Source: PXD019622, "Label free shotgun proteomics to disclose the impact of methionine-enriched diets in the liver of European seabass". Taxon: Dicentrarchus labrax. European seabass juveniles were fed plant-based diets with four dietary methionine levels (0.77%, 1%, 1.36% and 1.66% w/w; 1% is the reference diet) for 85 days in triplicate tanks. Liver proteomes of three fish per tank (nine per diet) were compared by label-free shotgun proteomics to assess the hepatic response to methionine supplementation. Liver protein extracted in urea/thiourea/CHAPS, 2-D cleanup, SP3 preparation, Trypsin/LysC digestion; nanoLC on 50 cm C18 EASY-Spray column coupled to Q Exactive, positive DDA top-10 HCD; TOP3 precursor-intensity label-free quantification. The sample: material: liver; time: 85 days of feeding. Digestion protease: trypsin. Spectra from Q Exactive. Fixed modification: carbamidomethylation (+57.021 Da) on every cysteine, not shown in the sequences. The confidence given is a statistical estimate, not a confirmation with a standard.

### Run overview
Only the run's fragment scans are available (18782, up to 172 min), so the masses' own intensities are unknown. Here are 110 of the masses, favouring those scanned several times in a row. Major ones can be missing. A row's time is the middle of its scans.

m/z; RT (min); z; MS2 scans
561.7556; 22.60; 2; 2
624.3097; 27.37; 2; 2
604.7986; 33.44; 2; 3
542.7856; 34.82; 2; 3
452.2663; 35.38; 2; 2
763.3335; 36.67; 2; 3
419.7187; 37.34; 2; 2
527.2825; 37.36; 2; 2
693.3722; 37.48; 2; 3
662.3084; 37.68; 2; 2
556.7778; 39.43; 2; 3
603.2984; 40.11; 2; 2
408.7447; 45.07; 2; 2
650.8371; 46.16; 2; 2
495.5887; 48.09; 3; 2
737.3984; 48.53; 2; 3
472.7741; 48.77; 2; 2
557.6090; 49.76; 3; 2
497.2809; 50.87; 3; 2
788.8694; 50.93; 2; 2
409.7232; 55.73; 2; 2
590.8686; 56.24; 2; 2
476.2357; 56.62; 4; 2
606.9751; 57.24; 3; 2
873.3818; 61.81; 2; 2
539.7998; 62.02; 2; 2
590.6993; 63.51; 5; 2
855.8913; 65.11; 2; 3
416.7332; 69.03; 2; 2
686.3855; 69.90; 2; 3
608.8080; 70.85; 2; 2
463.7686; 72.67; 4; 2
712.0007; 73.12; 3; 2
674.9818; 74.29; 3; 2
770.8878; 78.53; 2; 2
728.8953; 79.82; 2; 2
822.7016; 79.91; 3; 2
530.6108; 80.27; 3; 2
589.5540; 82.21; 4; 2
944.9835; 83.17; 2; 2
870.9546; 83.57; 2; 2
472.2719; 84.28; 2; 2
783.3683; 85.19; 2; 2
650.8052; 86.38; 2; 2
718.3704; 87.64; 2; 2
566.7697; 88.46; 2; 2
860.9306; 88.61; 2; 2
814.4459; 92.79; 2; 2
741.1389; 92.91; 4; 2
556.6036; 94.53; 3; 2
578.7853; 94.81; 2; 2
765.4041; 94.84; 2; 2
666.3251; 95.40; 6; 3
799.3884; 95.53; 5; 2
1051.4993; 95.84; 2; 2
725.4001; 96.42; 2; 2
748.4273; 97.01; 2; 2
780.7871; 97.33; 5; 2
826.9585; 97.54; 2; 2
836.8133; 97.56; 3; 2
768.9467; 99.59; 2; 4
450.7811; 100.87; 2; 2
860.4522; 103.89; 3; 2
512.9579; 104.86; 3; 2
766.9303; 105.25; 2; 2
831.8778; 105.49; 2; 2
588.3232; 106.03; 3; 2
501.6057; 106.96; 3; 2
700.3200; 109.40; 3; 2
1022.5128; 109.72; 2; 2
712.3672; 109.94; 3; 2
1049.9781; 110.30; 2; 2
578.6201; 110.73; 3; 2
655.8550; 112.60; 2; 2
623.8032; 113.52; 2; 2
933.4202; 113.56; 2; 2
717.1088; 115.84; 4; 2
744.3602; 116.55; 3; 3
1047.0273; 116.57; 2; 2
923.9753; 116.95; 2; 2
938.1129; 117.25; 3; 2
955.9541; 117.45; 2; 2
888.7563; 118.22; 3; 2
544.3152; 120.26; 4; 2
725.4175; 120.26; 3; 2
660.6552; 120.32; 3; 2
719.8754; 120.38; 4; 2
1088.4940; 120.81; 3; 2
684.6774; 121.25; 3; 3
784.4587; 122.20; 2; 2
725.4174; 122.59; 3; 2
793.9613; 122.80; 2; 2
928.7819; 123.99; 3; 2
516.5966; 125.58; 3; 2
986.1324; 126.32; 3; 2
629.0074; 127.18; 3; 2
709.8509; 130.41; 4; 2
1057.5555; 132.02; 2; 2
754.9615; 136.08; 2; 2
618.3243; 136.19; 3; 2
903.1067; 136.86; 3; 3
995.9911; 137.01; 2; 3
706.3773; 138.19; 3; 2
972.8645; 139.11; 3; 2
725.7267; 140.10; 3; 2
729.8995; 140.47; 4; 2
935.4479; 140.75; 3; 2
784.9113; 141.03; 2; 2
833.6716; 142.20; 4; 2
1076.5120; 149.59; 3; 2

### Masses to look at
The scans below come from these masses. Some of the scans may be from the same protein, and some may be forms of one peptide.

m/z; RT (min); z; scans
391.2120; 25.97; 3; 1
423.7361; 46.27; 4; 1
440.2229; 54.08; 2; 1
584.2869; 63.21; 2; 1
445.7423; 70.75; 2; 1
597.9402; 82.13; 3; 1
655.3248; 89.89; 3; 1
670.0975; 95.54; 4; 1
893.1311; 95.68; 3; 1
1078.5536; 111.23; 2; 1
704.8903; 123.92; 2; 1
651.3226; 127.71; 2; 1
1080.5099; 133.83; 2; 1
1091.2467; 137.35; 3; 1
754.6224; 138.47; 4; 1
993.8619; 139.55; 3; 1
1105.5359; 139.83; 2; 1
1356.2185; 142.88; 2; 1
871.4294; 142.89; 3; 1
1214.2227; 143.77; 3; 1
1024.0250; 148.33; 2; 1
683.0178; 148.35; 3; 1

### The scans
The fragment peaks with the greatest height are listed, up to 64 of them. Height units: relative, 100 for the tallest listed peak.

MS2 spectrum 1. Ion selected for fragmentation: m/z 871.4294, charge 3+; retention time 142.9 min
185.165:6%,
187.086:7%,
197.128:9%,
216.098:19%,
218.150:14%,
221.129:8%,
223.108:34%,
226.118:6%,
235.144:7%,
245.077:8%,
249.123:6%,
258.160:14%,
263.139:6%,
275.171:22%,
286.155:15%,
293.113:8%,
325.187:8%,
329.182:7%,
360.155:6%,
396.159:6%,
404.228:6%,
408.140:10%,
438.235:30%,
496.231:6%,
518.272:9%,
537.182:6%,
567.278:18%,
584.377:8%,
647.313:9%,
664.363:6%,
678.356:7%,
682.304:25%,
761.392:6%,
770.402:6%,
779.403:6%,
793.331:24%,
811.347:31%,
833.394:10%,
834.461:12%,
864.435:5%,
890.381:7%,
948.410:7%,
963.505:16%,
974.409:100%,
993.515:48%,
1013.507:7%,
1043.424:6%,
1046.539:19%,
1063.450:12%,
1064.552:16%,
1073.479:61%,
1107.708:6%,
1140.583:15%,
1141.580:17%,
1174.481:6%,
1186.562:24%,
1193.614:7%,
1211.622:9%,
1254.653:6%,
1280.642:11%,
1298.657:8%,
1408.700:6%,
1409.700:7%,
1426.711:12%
What each peak is:
y2 +AK	218.150
y3 +G	275.171
y4 +Y	438.235
y5 +E	567.278
y6 +D	682.304
y7 +E	811.347
y8 +Y	974.409
y9 +V	1073.479
y10 +L	1186.562
b2 +VW	286.155
b6	664.363
b8 +GL	834.461
b9 +E	963.505
b10 +T	1064.552
b11 +F	1211.622
b12 +S	1298.657
b13 +Q	1426.711
b14²⁺ +L	770.402
y7-H2O	793.331
b10-H2O	1046.539
b11-H2O	1193.614
b12-H2O	1280.642
b13-H2O	1408.700
b14-H2O²⁺	761.392
a2	258.160
internal SQ	216.098
internal TF-CO	221.129
internal VY-CO	235.144
internal ED	245.077
internal TF	249.123
internal VY	263.139
internal YE	293.113
internal SQL	329.182
internal YED	408.140
internal YEDE	537.182
b13-H2O M+1	1409.700
Suggested sequence: VWGALHGLETFSQLVYEDEYGAK
Estimated probability: 0.99
Source protein: Beta-hexosaminidase (hexb, A0A8C4NR05)

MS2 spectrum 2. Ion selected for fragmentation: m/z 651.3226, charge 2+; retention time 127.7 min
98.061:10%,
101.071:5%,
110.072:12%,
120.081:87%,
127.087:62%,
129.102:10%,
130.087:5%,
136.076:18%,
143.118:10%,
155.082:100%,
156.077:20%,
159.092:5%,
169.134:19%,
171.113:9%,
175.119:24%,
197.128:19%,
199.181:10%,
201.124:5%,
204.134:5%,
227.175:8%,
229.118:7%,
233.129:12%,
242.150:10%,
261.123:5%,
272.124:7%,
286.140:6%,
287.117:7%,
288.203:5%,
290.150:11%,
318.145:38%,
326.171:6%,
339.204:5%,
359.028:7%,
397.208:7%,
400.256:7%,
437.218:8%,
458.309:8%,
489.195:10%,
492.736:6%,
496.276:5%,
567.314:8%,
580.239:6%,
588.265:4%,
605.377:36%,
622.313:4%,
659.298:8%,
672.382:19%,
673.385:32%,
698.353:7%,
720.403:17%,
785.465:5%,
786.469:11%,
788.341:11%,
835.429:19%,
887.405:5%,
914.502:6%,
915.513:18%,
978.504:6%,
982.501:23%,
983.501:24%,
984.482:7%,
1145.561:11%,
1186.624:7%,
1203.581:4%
What each peak is: -
Suggested sequence: unassigned

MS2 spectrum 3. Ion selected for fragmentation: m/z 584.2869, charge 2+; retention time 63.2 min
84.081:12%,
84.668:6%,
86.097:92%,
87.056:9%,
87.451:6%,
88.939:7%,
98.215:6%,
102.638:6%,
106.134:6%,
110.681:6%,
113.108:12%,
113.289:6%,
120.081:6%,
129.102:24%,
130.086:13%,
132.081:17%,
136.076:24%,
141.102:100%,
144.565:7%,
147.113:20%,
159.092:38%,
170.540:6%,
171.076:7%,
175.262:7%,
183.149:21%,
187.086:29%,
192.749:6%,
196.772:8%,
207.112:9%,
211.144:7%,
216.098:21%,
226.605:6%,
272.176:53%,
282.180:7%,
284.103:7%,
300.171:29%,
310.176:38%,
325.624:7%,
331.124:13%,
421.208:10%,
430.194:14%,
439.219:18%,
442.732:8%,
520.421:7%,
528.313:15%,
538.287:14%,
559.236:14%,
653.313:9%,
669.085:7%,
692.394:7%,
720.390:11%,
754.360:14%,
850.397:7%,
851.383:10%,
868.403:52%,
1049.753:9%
What each peak is:
y1 +K	147.113
y2 +Y	310.176
y3 +E	439.219
y4 +V	538.287
y5 +D	653.313
y6 +T	754.360
y7 +N	868.403
b2 +LW	300.171
y1-H2O	129.102
y1-NH3	130.086
y3-H2O	421.208
y7-H2O	850.397
y7-NH3	851.383
a2	272.176
internal NT	216.098
internal NTD	331.124
internal NTDV	430.194
immonium K-NH3	84.081
immonium L/I	86.097
immonium N	87.056
immonium Y	136.076
immonium W	159.092
Suggested sequence: LWNTDVEYK
Estimated probability: 0.99
Source protein: Transducin beta-like protein 2 (A0A8C4F1F4)

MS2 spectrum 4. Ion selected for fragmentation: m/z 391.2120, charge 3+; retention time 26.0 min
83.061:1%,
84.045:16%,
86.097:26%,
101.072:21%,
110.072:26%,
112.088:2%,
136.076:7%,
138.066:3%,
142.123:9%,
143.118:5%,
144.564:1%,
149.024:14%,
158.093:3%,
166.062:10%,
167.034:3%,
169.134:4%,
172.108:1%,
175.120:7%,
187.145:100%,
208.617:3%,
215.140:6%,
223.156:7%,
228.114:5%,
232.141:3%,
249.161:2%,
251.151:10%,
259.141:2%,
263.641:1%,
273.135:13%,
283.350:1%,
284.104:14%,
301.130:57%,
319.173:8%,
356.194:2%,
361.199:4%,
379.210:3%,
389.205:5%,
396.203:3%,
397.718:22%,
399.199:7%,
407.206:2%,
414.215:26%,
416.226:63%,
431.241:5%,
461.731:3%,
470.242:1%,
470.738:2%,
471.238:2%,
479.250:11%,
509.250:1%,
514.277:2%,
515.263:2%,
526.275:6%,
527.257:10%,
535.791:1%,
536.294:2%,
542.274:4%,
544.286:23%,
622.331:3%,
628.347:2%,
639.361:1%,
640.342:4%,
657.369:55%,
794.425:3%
What each peak is:
y1 +R	175.120
y2 +G	232.141
y3 +S	319.173
y4 +P	416.226
y4²⁺	208.617
y5 +Q	544.286
y6 +L	657.369
y7 +H	794.425
y7²⁺	397.718
y8²⁺ +Y	479.250
y9²⁺ +I	535.791
b2 +TI	215.140
b4 +YH	515.263
b5 +L	628.347
y1-NH3	158.093
y4-NH3	399.199
y5-H2O	526.275
y5-NH3	527.257
y5-H2O²⁺	263.641
y6-H2O	639.361
y6-NH3	640.342
y7-NH3²⁺	389.205
y8-H2O²⁺	470.242
y8-NH3²⁺	470.738
a2	187.145
internal HL-CO	223.156
internal HL	251.151
internal YH-CO	273.135
internal YH	301.130
internal HLQ	379.210
internal IYH	414.215
internal YHLQ	542.274
immonium Q-NH3	84.045
immonium L/I	86.097
immonium Q	101.072
immonium H	110.072
immonium R-NH3	112.088
immonium Y	136.076
y8-NH3²⁺ M+1	471.238
y9²⁺ M+1	536.294
Suggested sequence: TIYHLQPSGR
Estimated probability: 0.99
Source protein: S-adenosylmethionine synthase (mat1a, A0A8C4D990)

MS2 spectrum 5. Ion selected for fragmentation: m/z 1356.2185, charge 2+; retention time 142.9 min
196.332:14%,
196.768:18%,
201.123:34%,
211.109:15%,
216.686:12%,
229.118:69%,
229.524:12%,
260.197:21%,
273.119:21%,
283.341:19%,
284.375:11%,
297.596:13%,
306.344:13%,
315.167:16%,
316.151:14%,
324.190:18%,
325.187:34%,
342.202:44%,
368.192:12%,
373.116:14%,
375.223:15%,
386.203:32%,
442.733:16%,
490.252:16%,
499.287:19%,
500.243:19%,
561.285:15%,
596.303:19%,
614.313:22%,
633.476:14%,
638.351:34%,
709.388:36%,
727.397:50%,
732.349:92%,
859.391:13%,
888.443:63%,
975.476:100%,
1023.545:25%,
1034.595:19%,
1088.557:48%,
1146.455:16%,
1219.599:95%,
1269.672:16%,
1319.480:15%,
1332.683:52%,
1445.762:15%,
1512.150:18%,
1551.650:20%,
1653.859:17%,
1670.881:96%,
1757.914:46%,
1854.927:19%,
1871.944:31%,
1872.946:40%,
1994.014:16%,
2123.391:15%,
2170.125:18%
What each peak is:
y2 +LK	260.197
y3 +D	375.223
y4 +D	490.252
y5 +A	561.285
y7 +GN	732.349
y9 +GV	888.443
y10 +S	975.476
y11 +L	1088.557
y12 +M	1219.599
y13 +L	1332.683
y14 +L	1445.762
y16 +PQ	1670.881
y17 +S	1757.914
y18 +N	1871.944
y22	2170.125
b2 +EV	229.118
b3 +I	342.202
b8	727.397
y16-NH3	1653.859
y18-NH3	1854.927
b2-H2O	211.109
b3-H2O	324.190
b7-H2O	638.351
b8-H2O	709.388
b11-H2O	1023.545
a2	201.123
internal SGGA	273.119
internal INS	315.167
internal AINS	386.203
y18 M+1	1872.946
Suggested sequence: EVILSGGAINSPQLLMLSGVGNADDLK
Estimated probability: 0.99
Source protein: Choline dehydrogenase (chdh, A0A8P4KQV1)

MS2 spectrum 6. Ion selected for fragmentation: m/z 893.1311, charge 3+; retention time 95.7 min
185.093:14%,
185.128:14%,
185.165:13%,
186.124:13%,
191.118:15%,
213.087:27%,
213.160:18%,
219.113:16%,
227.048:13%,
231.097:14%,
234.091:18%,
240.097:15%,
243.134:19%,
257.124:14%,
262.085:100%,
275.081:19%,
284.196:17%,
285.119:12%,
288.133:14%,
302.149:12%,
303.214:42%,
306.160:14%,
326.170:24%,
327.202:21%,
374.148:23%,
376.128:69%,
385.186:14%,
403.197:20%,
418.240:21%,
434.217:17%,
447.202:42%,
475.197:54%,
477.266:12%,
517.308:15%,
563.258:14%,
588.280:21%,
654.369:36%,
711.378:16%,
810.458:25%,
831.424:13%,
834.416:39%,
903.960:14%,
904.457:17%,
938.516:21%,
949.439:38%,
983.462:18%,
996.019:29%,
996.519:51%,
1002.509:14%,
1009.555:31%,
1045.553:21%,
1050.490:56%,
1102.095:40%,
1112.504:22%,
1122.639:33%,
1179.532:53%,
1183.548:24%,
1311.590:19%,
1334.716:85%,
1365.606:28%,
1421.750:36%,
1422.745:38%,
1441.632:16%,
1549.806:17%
What each peak is:
y2 +RK	303.214
y3 +D	418.240
y4 +V	517.308
y5 +H	654.369
y7 +GV	810.458
y8 +Q	938.516
y9 +A	1009.555
y10 +I	1122.639
y12 +PD	1334.716
y13 +S	1421.750
y13²⁺	711.378
y14 +Q	1549.806
y16²⁺ +EQ	903.960
y18²⁺ +AL	996.019
y19²⁺ +V	1045.553
y20²⁺ +L	1102.095
b2 +TC	262.085
b3 +N	376.128
b4 +V	475.197
b5 +L	588.280
a2	234.091
a4	447.202
internal SP	185.093
internal AL	185.128
internal VL-CO	185.165
internal PD	213.087
internal VL	213.160
internal LE	243.134
internal QQ	257.124
internal CN	275.081
internal LVA	284.196
internal PDI	326.170
internal NVL	327.202
internal CNV	374.148
y16²⁺ M+1	904.457
y18²⁺ M+1	996.519
y13 M+1	1422.745
Suggested sequence: TCNVLVALEQQSPDIAQGVHVDRK
Estimated probability: 0.99
Source protein: S-adenosylmethionine synthase (mat1a, A0A8C4D990)

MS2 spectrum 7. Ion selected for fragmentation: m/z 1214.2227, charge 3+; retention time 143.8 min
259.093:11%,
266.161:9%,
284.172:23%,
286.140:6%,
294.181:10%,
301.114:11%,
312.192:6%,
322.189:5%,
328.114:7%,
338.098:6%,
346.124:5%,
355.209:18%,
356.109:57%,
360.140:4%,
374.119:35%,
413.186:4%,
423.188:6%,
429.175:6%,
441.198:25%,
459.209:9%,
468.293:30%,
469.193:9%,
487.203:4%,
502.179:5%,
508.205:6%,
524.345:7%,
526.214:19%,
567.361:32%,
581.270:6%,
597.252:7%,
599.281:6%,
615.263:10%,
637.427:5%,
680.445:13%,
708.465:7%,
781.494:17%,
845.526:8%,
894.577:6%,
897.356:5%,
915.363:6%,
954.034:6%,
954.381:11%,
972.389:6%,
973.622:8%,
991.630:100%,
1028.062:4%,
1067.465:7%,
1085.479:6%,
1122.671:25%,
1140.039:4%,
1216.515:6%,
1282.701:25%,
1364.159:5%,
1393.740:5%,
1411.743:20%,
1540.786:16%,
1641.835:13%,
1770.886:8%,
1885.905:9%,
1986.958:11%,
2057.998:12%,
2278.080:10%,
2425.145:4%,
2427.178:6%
What each peak is:
y2 +HK	284.172
y3 +A	355.209
y4 +L	468.293
y5 +V	567.361
y6 +I	680.445
y7 +T	781.494
y8 +L	894.577
y9 +P	991.630
y10 +M	1122.671
y11 +C	1282.701
y12 +E	1411.743
y13 +E	1540.786
y14 +T	1641.835
y15 +E	1770.886
y16 +D	1885.905
y17 +T	1986.958
y18 +A	2057.998
y20 +GY	2278.080
y21 +F	2425.145
b2 +EE	259.093
b3 +D	374.119
b4 +I	487.203
b6 +GA	615.263
b9 +GDQ	915.363
b10 +G	972.389
b11 +L	1085.479
b12 +M	1216.515
y2-H2O	266.161
y9-H2O	973.622
y12-H2O	1393.740
b3-H2O	356.109
b4-H2O	469.193
b5-H2O	526.214
b6-H2O	597.252
b9-H2O	897.356
b10-H2O	954.381
b11-H2O	1067.465
a3	346.124
a4	459.209
internal DIG	286.140
internal PLT-H2O	294.181
internal GDQ	301.114
internal PLT	312.192
internal LAH	322.189
internal ETE	360.140
internal PLTIV	524.345
internal PLTIVL	637.427
Suggested sequence: EEDIGAGDQGLMFGYATDETEECMPLTIVLAHK
Estimated probability: 0.99
Source protein: S-adenosylmethionine synthase (mat1a, A0A8C4D990)

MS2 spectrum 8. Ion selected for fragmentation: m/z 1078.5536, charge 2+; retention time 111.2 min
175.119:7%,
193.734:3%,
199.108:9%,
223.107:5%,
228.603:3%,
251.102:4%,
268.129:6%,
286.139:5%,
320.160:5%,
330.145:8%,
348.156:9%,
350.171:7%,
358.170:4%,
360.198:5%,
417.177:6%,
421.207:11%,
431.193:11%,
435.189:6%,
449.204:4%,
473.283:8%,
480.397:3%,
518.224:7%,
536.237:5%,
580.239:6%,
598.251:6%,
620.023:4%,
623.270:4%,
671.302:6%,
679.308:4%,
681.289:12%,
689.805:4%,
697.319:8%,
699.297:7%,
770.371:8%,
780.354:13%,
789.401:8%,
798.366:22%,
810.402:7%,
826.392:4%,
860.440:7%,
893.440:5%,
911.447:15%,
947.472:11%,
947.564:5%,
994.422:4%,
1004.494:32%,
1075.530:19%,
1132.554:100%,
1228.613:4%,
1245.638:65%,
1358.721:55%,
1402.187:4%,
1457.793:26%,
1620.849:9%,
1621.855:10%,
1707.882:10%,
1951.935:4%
What each peak is:
y1 +R	175.119
y3 +AN	360.198
y4 +L	473.283
y7 +GCV	789.401
y8 +A	860.440
y9 +S	947.472
y10 +G	1004.494
y11 +A	1075.530
y12 +G	1132.554
y13 +I	1245.638
y14 +I	1358.721
y15 +V	1457.793
y16 +Y	1620.849
y17 +S	1707.882
b2 +TP	199.108
b3 +S	286.139
b4 +Y	449.204
b5 +S	536.237
b6 +Y	699.297
b7 +V	798.366
b8 +I	911.447
y13-NH3	1228.613
b3-H2O	268.129
b4-H2O	431.193
b5-H2O	518.224
b6-H2O	681.289
b7-H2O	780.354
b8-H2O	893.440
a4	421.207
a6	671.302
a7	770.371
internal SY-CO	223.107
internal SY	251.102
internal PSY-H2O	330.145
internal PSY	348.156
internal SYV	350.171
internal PSYS	435.189
internal PSYSY	598.251
internal PSYSYV	697.319
y16 M+1	1621.855
Suggested sequence: TPSYSYVIIGAGSAGCVLANR
Estimated probability: 0.90
Source protein: Choline dehydrogenase (chdh, A0A8P4KQV1)

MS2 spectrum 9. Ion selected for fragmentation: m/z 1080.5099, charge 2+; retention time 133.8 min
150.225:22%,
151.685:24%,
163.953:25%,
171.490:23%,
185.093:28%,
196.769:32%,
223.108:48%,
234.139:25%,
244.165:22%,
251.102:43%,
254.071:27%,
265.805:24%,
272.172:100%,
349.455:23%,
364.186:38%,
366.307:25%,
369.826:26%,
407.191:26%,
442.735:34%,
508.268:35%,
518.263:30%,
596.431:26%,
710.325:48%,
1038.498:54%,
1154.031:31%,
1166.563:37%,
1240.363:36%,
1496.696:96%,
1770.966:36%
What each peak is:
y3 +FWR	508.268
y5 +SD	710.325
y8 +NTI	1038.498
y9 +Q	1166.563
y12 +GCL	1496.696
b2 +SY	251.102
b3 +I	364.186
b5-H2O	518.263
a2	223.108
Suggested sequence: SYIATQGCLQNTISDFWR
Estimated probability: 0.90
Source protein: Tyrosine-protein phosphatase non-receptor type (ptpn11a, A0A8P4K1W1)

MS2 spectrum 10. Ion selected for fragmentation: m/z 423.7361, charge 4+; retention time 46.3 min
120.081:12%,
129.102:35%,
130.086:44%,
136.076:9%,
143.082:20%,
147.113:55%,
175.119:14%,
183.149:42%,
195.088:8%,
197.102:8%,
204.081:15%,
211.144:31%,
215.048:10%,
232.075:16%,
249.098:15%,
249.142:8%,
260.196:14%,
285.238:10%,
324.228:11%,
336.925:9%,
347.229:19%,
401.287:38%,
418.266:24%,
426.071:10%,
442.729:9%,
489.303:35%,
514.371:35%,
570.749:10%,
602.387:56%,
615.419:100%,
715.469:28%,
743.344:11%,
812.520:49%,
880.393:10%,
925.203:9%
What each peak is:
y1 +K	147.113
y2 +L	260.196
y3 +S	347.229
y4 +A	418.266
y5 +A	489.303
y6 +L	602.387
y7 +L	715.469
y8 +P	812.520
b2 +AA	143.082
b7	743.344
y1-H2O	129.102
y1-NH3	130.086
internal PL-CO	183.149
internal PL	211.144
internal PLL	324.228
immonium F	120.081
Suggested sequence: AAQHTFSHPLLAASLK
Estimated probability: 0.99
Source protein: Transducin beta-like protein 2 (A0A8C4F1F4)

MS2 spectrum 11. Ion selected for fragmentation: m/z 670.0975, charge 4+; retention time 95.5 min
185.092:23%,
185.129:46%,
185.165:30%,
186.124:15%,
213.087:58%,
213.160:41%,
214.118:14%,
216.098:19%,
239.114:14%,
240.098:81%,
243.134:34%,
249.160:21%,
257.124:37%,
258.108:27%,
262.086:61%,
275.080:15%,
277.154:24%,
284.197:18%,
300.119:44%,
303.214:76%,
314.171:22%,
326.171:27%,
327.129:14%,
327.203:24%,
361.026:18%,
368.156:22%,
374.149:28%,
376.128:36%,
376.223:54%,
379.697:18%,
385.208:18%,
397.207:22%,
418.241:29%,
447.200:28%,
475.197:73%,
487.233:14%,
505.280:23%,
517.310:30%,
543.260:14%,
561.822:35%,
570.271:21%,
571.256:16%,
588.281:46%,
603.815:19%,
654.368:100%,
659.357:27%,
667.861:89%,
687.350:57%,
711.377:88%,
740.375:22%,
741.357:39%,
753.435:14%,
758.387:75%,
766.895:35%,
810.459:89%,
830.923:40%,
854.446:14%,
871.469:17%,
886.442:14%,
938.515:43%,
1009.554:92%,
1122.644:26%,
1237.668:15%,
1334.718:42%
Same neutral mass as scan 6, at another charge and at about the same time. Shared peaks include scan 6's y4, y5, y7, y8, y9, y10, y12 and y13²⁺.
What each peak is:
y2 +RK	303.214
y3 +D	418.241
y4 +V	517.310
y5 +H	654.368
y6 +V	753.435
y7 +G	810.459
y8 +Q	938.515
y9 +A	1009.554
y9²⁺	505.280
y10 +I	1122.644
y10²⁺	561.822
y11 +D	1237.668
y12 +P	1334.718
y12²⁺	667.861
y13²⁺ +S	711.377
b2 +TC	262.086
b3 +N	376.128
b4 +V	475.197
b5 +L	588.281
b6 +V	687.350
b7 +A	758.387
b8 +L	871.469
y14-NH3²⁺	766.895
y15-NH3²⁺	830.923
b5-H2O	570.271
b5-NH3	571.256
b7-H2O	740.375
b7-NH3	741.357
b8-NH3	854.446
a4	447.200
a6	659.357
internal SP	185.092
internal AL	185.129
internal VL-CO	185.165
internal NV-CO	186.124
internal PD	213.087
internal VL	213.160
internal NV	214.118
internal QS	216.098
internal EQ-H2O	240.098
internal LE	243.134
internal QQ	257.124
internal EQ	258.108
internal CN	275.080
internal LVA	284.197
internal SPD	300.119
internal ALE	314.171
internal PDI	326.171
internal NVL	327.203
internal CNV	374.149
internal PDIA	397.207
internal CNVL	487.233
Suggested sequence: TCNVLVALEQQSPDIAQGVHVDRK
Estimated probability: 0.99
Source protein: S-adenosylmethionine synthase (mat1a, A0A8C4D990)

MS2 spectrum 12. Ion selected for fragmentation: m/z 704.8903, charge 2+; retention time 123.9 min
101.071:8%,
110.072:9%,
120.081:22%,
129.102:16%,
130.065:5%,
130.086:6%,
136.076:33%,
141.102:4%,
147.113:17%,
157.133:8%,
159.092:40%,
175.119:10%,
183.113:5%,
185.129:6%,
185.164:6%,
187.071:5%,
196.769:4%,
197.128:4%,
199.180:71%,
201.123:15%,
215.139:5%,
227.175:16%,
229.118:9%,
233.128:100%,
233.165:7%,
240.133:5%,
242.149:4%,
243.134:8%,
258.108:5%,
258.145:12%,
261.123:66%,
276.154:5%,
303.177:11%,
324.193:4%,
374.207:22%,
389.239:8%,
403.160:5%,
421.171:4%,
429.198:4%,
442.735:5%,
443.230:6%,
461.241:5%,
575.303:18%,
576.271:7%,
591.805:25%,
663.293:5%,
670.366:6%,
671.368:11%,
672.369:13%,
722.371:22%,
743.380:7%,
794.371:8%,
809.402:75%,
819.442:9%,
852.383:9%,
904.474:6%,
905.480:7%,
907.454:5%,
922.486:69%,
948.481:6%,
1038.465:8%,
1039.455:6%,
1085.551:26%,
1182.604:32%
What each peak is:
y1 +K	147.113
y2 +E	276.154
y3 +L	389.239
y5 +GE	575.303
y6 +F	722.371
y7 +S	809.402
y8 +L	922.486
y9 +Y	1085.551
y10 +P	1182.604
y10²⁺	591.805
b2 +II	227.175
y1-H2O	129.102
y1-NH3	130.086
y2-H2O	258.145
y8-H2O	904.474
a2	199.180
internal LS-H2O	183.113
internal GE	187.071
internal LS	201.123
internal EL-CO	215.139
internal PY-CO	233.128
internal EL	243.134
internal PY	261.123
internal IPY	374.207
internal SFGE	421.171
internal GELE	429.198
internal PYLS	461.241
immonium F	120.081
immonium Y	136.076
y8-H2O M+1	905.480
Suggested sequence: IIPYLSFGELEK
Estimated probability: 0.99
Source protein: UBR-type domain-containing protein (ubr4, A0A8P4GFQ3)

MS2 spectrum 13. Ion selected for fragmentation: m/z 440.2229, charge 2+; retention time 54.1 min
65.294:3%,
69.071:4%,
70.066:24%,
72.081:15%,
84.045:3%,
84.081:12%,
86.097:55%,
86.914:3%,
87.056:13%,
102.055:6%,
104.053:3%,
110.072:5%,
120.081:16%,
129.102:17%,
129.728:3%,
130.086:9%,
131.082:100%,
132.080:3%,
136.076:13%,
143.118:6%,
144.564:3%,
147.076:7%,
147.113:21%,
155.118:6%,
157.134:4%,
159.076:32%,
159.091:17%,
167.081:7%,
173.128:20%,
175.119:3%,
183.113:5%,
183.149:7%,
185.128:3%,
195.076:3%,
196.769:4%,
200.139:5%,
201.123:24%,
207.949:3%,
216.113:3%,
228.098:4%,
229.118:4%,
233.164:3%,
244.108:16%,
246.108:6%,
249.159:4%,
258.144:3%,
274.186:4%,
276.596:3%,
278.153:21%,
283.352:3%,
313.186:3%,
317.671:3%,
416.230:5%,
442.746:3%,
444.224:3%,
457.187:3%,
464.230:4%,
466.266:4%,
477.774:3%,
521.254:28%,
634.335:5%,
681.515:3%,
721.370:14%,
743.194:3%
What each peak is:
y1 +K	147.113
y2 +M	278.153
y3 +W	464.230
y4 +G	521.254
y5 +I	634.335
y5²⁺	317.671
y6 +S	721.370
b2 +SA	159.076
b3 +S	246.108
y1-H2O	129.102
y1-NH3	130.086
b3-H2O	228.098
a2	131.082
internal SI-CO	173.128
internal SI-H2O	183.113
internal SI	201.123
internal GW-CO	216.113
internal GW	244.108
internal SIG	258.144
internal SIGW	444.224
immonium K-NH3	84.081
immonium L/I	86.097
immonium M	104.053
immonium W	159.091
Suggested sequence: SASIGWMK
Estimated probability: 0.99
Source protein: Choline dehydrogenase (chdh, A0A8P4KQV1)

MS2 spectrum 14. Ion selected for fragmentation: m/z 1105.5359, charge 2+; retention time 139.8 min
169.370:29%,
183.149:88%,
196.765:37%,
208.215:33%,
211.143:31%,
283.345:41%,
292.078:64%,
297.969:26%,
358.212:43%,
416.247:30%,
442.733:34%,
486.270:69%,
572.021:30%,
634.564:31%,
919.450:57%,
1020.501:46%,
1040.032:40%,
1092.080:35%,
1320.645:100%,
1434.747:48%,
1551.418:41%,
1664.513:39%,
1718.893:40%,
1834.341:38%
What each peak is:
y8	919.450
y9 +T	1020.501
y12 +SNV	1320.645
b2 +MC	292.078
internal PIF	358.212
internal PIFQ	486.270
Suggested sequence: MCPIFQISNVTGENMDLLK
Estimated probability: 0.90
Source protein: GTP-binding protein 1 (gtpbp1l, A0A8P4KST7)

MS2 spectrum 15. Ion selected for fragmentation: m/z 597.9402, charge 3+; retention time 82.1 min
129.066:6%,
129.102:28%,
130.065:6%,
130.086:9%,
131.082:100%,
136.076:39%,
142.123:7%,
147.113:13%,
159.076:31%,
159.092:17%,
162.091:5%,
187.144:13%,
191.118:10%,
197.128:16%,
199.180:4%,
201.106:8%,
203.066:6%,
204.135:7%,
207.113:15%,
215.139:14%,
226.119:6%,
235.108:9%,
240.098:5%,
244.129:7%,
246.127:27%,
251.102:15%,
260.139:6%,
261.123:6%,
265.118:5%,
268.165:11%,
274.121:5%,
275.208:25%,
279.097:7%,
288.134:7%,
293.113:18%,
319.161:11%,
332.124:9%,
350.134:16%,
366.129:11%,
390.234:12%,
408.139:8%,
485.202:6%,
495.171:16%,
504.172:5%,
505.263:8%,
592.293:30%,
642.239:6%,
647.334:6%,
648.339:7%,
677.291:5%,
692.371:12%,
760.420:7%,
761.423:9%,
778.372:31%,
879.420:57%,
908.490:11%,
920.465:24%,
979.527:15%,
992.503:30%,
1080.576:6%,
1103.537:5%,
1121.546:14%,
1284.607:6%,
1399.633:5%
What each peak is:
y1 +K	147.113
y2 +K	275.208
y3 +D	390.234
y4 +D	505.263
y5 +S	592.293
y6 +W	778.372
y7 +T	879.420
y8 +I	992.503
y9 +E	1121.546
y10 +Y	1284.607
y11 +D	1399.633
b2 +SA	159.076
y1-H2O	129.102
y1-NH3	130.086
y4-H2O²⁺	244.129
y9-H2O	1103.537
b3-H2O	288.134
a2	131.082
internal IT-CO	187.144
internal IT-H2O	197.128
internal SD	203.066
internal FS-CO	207.113
internal IT	215.139
internal FS	235.108
internal DY-CO	251.102
internal YE-CO	265.118
internal DY	279.097
internal YE	293.113
internal FSD-H2O	332.124
internal FSD	350.134
internal SDY	366.129
internal DYE	408.139
internal SDYE	495.171
internal WSDD	504.172
immonium Y	136.076
immonium W	159.092
Suggested sequence: SAFSDYEITWSDDKK
Estimated probability: 0.99
Source protein: 14 kDa phosphohistidine phosphatase (si:dkey-51e6.1, A0A8P4KIE5)

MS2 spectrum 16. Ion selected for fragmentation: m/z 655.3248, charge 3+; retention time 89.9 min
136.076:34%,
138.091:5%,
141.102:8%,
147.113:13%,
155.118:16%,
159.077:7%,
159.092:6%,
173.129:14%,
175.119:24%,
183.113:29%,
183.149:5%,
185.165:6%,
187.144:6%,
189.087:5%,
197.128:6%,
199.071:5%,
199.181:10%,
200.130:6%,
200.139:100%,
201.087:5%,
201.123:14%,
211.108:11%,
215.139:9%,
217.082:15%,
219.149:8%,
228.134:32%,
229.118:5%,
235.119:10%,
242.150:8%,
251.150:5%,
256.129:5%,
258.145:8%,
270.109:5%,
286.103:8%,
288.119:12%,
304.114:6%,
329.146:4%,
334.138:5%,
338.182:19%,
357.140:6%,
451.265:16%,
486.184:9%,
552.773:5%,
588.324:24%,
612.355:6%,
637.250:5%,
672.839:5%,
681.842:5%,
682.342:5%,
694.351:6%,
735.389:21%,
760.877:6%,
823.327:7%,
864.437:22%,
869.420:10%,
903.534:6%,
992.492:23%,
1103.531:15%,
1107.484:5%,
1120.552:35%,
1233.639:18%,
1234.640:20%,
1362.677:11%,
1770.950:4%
What each peak is:
y1 +R	175.119
y2 +Y	338.182
y3 +L	451.265
y4 +H	588.324
y5 +F	735.389
y6 +E	864.437
y7 +Q	992.492
y8 +Q	1120.552
y9 +L	1233.639
y10 +E	1362.677
y10²⁺	681.842
y12²⁺ +SA	760.877
b2 +NL	228.134
y8-NH3	1103.531
y10-H2O²⁺	672.839
b2-NH3	211.108
a2	200.139
internal SA	159.077
internal LS-CO	173.129
internal LS-H2O	183.113
internal SE-CO	189.087
internal SE-H2O	199.071
internal AE	201.087
internal LS	201.123
internal SE	217.082
internal LQ	242.150
internal HL	251.150
internal ESA-H2O	270.109
internal SES-H2O	286.103
internal ESA	288.119
internal SES	304.114
immonium Y	136.076
y10²⁺ M+1	682.342
y9 M+1	1234.640
Suggested sequence: NLSESAELQQEFHLYR
Estimated probability: 0.99
Source protein: Cullin-9 (LOC127361208, A0A8P4KH06)

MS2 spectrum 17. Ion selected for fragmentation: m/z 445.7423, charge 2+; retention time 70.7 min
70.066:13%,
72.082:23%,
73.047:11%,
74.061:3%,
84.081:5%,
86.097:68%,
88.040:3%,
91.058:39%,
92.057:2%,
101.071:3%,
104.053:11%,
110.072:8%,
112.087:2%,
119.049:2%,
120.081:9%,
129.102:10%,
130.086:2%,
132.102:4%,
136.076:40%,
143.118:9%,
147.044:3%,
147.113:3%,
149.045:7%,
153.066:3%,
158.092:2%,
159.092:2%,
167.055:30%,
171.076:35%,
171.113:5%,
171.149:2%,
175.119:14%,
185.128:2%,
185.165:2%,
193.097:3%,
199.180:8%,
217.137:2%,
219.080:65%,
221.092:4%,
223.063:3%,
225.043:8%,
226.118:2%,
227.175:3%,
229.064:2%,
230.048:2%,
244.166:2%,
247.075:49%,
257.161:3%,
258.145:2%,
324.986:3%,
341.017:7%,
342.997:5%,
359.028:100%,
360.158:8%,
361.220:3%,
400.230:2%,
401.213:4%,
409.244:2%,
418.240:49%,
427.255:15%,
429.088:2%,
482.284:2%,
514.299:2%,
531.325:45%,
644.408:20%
What each peak is:
y1 +R	175.119
y3 +SV	361.220
y4 +G	418.240
y5 +L	531.325
y6 +L	644.408
b2 +DM	247.075
b3 +L	360.158
y1-NH3	158.092
y2-NH3	257.161
y4-H2O	400.230
y4-NH3	401.213
y5-NH3	514.299
b2-H2O	229.064
a1	88.040
a2	219.080
internal LG-CO	143.118
internal LG	171.113
internal LL-CO	199.180
internal LL	227.175
internal LGS	258.145
immonium V	72.082
immonium L/I	86.097
immonium M	104.053
immonium R-NH3	112.087
Suggested sequence: DMLLGSVR
Estimated probability: 0.99
Source protein: Choline dehydrogenase (chdh, A0A8P4KQV1)

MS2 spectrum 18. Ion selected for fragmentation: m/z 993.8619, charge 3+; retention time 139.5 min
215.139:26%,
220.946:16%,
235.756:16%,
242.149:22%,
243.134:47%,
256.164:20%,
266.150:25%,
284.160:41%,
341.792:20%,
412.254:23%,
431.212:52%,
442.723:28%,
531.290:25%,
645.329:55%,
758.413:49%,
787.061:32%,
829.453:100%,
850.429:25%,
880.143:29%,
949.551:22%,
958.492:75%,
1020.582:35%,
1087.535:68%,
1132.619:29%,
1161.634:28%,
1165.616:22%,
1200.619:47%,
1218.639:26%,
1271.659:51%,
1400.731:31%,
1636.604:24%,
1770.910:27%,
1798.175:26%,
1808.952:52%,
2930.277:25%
What each peak is:
y4	531.290
y4²⁺	266.150
y5 +N	645.329
y6 +I	758.413
y7 +A	829.453
y8 +E	958.492
y9 +E	1087.535
y10 +L	1200.619
y11 +A	1271.659
y16	1808.952
y22²⁺	1218.639
b4	431.212
b3-H2O	284.160
internal TI	215.139
internal QL	242.149
internal IE	243.134
internal PSVK	412.254
Suggested sequence: STIELDTPSVKPAQLQALEEAINENIR
Estimated probability: 0.90
Source protein: Alanyl-tRNA synthetase domain-containing protein 1 (AARSD1, E6ZGR4)

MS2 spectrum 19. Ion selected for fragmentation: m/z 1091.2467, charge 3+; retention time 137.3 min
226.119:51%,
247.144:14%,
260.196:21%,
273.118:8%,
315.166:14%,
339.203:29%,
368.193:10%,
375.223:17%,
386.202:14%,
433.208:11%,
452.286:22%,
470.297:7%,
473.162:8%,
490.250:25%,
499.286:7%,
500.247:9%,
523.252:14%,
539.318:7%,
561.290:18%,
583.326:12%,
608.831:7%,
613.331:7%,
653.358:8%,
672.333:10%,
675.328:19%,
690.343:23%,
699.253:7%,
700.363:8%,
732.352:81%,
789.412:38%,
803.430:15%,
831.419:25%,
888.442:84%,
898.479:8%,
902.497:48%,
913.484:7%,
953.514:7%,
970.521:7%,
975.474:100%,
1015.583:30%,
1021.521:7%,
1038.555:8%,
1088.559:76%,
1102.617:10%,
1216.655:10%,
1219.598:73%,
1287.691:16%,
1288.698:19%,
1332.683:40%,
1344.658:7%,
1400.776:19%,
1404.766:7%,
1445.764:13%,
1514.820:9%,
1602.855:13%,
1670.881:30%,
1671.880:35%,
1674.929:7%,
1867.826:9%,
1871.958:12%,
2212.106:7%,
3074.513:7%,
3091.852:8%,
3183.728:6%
Against scan 5, the neutral mass is about 560.30 Da heavier. The peaks in common include scan 5's y9, y10, y11, y12, y13, y14, y16 and y18. Moved by the same mass: scan 5's b2 to 789.412 (b7 here), b3 to 902.497 (b8 here), b8 to 1287.691 (b13 here).
What each peak is:
y2 +LK	260.196
y3 +D	375.223
y4 +D	490.250
y5 +A	561.290
y6 +N	675.328
y7 +G	732.352
y8 +V	831.419
y9 +G	888.442
y10 +S	975.474
y11 +L	1088.559
y12 +M	1219.598
y13 +L	1332.683
y14 +L	1445.764
y16 +PQ	1670.881
y18 +NS	1871.958
b2 +VF	247.144
b4 +AD	433.208
b6 +KE	690.343
b7 +V	789.412
b8 +I	902.497
b9 +L	1015.583
b10 +S	1102.617
b12 +GG	1216.655
b12²⁺	608.831
b13 +A	1287.691
b14 +I	1400.776
b15 +N	1514.820
b19²⁺	970.521
b6-H2O	672.333
b7-H2O²⁺	386.202
b9-H2O²⁺	499.286
internal PQ	226.119
internal SGGA	273.118
internal ADK	315.166
internal PQL	339.203
internal PQLL	452.286
internal KEVI	470.297
internal PQLLM	583.326
b13 M+1	1288.698
y16 M+1	1671.880
Suggested sequence: VFADKEVILSGGAINSPQLLMLSGVGNADDLK
Estimated probability: 0.99
Source protein: Choline dehydrogenase (chdh, A0A8P4KQV1)

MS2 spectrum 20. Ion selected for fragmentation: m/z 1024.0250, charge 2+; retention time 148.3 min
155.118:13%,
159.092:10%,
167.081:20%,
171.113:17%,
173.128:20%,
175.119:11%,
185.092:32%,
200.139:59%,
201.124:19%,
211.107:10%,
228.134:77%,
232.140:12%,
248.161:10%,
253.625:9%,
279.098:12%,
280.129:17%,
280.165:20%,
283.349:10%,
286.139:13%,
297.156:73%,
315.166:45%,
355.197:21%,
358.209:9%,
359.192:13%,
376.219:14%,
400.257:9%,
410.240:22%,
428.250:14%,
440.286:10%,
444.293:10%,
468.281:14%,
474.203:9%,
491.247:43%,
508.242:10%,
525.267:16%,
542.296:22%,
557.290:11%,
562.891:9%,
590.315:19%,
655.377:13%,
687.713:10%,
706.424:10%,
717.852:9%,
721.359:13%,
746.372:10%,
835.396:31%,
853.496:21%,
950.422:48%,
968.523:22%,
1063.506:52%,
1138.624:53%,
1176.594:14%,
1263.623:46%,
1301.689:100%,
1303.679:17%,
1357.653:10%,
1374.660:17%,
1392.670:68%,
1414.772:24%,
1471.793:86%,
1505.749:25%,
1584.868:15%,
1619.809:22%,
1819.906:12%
What each peak is:
y2 +TK	248.161
y3 +Q	376.219
y4 +D	491.247
y5 +V	590.315
y6 +M	721.359
y7 +N	835.396
y8 +D	950.422
y9 +I	1063.506
y10 +L	1176.594
y11 +S	1263.623
y12 +E	1392.670
y13 +I	1505.749
y14 +N	1619.809
y16 +SL	1819.906
b2 +NL	228.134
b3 +S	315.166
b4 +L	428.250
b5 +N	542.296
b6 +I	655.377
y3-H2O	358.209
y3-NH3	359.192
y12-H2O	1374.660
b2-NH3	211.107
b3-H2O	297.156
b4-H2O	410.240
b5-NH3	525.267
a2	200.139
a4	400.257
internal LS-CO	173.128
internal LS	201.124
internal IDNM	474.203
Suggested sequence: NLSLNIESLIDNMVDQTK
Estimated probability: 0.99
Source protein: Diaphanous related formin 1 (A0A8C4I047)

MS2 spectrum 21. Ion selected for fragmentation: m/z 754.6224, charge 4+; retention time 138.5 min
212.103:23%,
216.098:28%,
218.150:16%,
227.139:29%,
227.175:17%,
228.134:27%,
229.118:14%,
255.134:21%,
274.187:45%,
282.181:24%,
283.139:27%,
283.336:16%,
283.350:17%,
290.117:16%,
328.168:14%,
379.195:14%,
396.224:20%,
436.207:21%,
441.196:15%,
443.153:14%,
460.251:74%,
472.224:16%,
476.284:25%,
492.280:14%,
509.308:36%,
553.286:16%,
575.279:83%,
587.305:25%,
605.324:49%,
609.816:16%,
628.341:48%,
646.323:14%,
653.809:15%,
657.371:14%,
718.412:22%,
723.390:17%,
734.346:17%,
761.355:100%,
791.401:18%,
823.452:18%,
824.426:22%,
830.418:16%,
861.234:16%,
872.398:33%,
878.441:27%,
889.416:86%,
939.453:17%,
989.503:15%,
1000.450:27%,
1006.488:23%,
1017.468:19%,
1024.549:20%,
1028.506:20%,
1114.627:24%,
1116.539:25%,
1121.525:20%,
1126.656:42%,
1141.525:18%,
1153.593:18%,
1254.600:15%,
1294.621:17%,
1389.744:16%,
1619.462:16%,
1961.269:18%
What each peak is:
y2 +VR	274.187
y4 +GE	460.251
y5 +D	575.279
y6 +W	761.355
y7 +Q	889.416
y8 +Q	1017.468
y9 +V	1116.539
b7	646.323
y7-NH3	872.398
y7-H2O²⁺	436.207
y8-NH3	1000.450
b3-H2O	282.181
internal SMA	290.117
Suggested sequence: VSLSMAGIMAADSVSHTLQVQQWDGEVR
Estimated probability: 0.90
Source protein: Ubiquitin carboxyl-terminal hydrolase (A0A8C4E3Q0)

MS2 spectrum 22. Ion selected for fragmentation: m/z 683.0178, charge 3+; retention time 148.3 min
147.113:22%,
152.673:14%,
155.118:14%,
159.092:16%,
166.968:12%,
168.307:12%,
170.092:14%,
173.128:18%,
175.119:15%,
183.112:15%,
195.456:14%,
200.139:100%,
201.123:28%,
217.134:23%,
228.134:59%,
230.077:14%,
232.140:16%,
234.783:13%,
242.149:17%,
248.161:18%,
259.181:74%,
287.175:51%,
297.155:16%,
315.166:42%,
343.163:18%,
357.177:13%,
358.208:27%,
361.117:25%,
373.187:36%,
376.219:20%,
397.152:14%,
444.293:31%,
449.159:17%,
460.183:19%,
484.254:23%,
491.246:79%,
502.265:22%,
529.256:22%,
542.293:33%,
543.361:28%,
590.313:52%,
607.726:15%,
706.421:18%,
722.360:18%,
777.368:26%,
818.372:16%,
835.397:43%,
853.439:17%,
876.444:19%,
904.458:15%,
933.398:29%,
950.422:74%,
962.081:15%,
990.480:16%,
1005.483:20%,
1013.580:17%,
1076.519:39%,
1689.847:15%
The same neutral mass as scan 20, in a different charge state and at about the same time. Recurring here: that scan's b3, b5, y2, y3, y4, y5, y7 and y8.
What each peak is:
y1 +K	147.113
y2 +T	248.161
y3 +Q	376.219
y4 +D	491.246
y5 +V	590.313
y7 +NM	835.397
y8 +D	950.422
b2 +NL	228.134
b3 +S	315.166
b5 +LN	542.293
y3-H2O	358.208
y7-NH3	818.372
y8-NH3	933.398
b3-H2O	297.155
b8-H2O	853.439
a2	200.139
internal LS-CO	173.128
internal LS-H2O	183.112
internal LS	201.123
internal DN	230.077
internal IDN	343.163
internal NIE	357.177
internal DNM	361.117
internal DNMV	460.183
Suggested sequence: NLSLNIESLIDNMVDQTK
Estimated probability: 0.99
Source protein: Diaphanous related formin 1 (A0A8C4I047)

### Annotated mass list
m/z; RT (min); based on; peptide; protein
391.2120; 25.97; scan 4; TIYHLQPSGR; mat1a
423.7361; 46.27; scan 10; AAQHTFSHPLLAASLK; Transducin beta-like protein 2 (A0A8C4F1F4)
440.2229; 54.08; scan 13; SASIGWMK; chdh
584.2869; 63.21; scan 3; LWNTDVEYK; Transducin beta-like protein 2 (A0A8C4F1F4)
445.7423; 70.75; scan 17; DMLLGSVR; chdh
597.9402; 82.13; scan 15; SAFSDYEITWSDDKK; si:dkey-51e6.1
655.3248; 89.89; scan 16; NLSESAELQQEFHLYR; Cullin-9 (A0A8P4KH06)
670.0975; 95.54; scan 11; TCNVLVALEQQSPDIAQGVHVDRK; mat1a
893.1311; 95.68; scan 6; TCNVLVALEQQSPDIAQGVHVDRK; mat1a
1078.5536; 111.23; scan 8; TPSYSYVIIGAGSAGCVLANR; chdh
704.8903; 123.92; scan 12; IIPYLSFGELEK; ubr4
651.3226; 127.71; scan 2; unassigned; -
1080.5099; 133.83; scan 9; SYIATQGCLQNTISDFWR; ptpn11a
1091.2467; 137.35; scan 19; VFADKEVILSGGAINSPQLLMLSGVGNADDLK; chdh
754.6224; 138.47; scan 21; VSLSMAGIMAADSVSHTLQVQQWDGEVR; Ubiquitin carboxyl-terminal hydrolase (A0A8C4E3Q0)
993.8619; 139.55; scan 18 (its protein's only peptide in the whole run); STIELDTPSVKPAQLQALEEAINENIR; AARSD1 (rests on one peptide)
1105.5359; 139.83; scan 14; MCPIFQISNVTGENMDLLK; gtpbp1l
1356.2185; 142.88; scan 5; EVILSGGAINSPQLLMLSGVGNADDLK; chdh
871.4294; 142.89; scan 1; VWGALHGLETFSQLVYEDEYGAK; hexb
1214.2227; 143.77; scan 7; EEDIGAGDQGLMFGYATDETEECMPLTIVLAHK; mat1a
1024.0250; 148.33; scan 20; NLSLNIESLIDNMVDQTK; Diaphanous related formin 1 (A0A8C4I047)
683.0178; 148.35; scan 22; NLSLNIESLIDNMVDQTK; Diaphanous related formin 1 (A0A8C4I047)

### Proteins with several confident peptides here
- Scans 3 and 10: 2 peptides of Transducin beta-like protein 2 (A0A8C4F1F4). These scans cover residues 39-54 and 272-280 of its 412 residues.
- Scans 4, 6, 7 and 11: 3 peptides of S-adenosylmethionine synthase (mat1a, A0A8C4D990). These scans cover residues 95-151 and 232-241 of its 387 residues.
- Scans 5, 8, 13, 17 and 19: 5 peptides of Choline dehydrogenase (chdh, A0A8P4KQV1). These scans cover residues 68-88, 106-113, 316-347 and 459-466 of its 624 residues.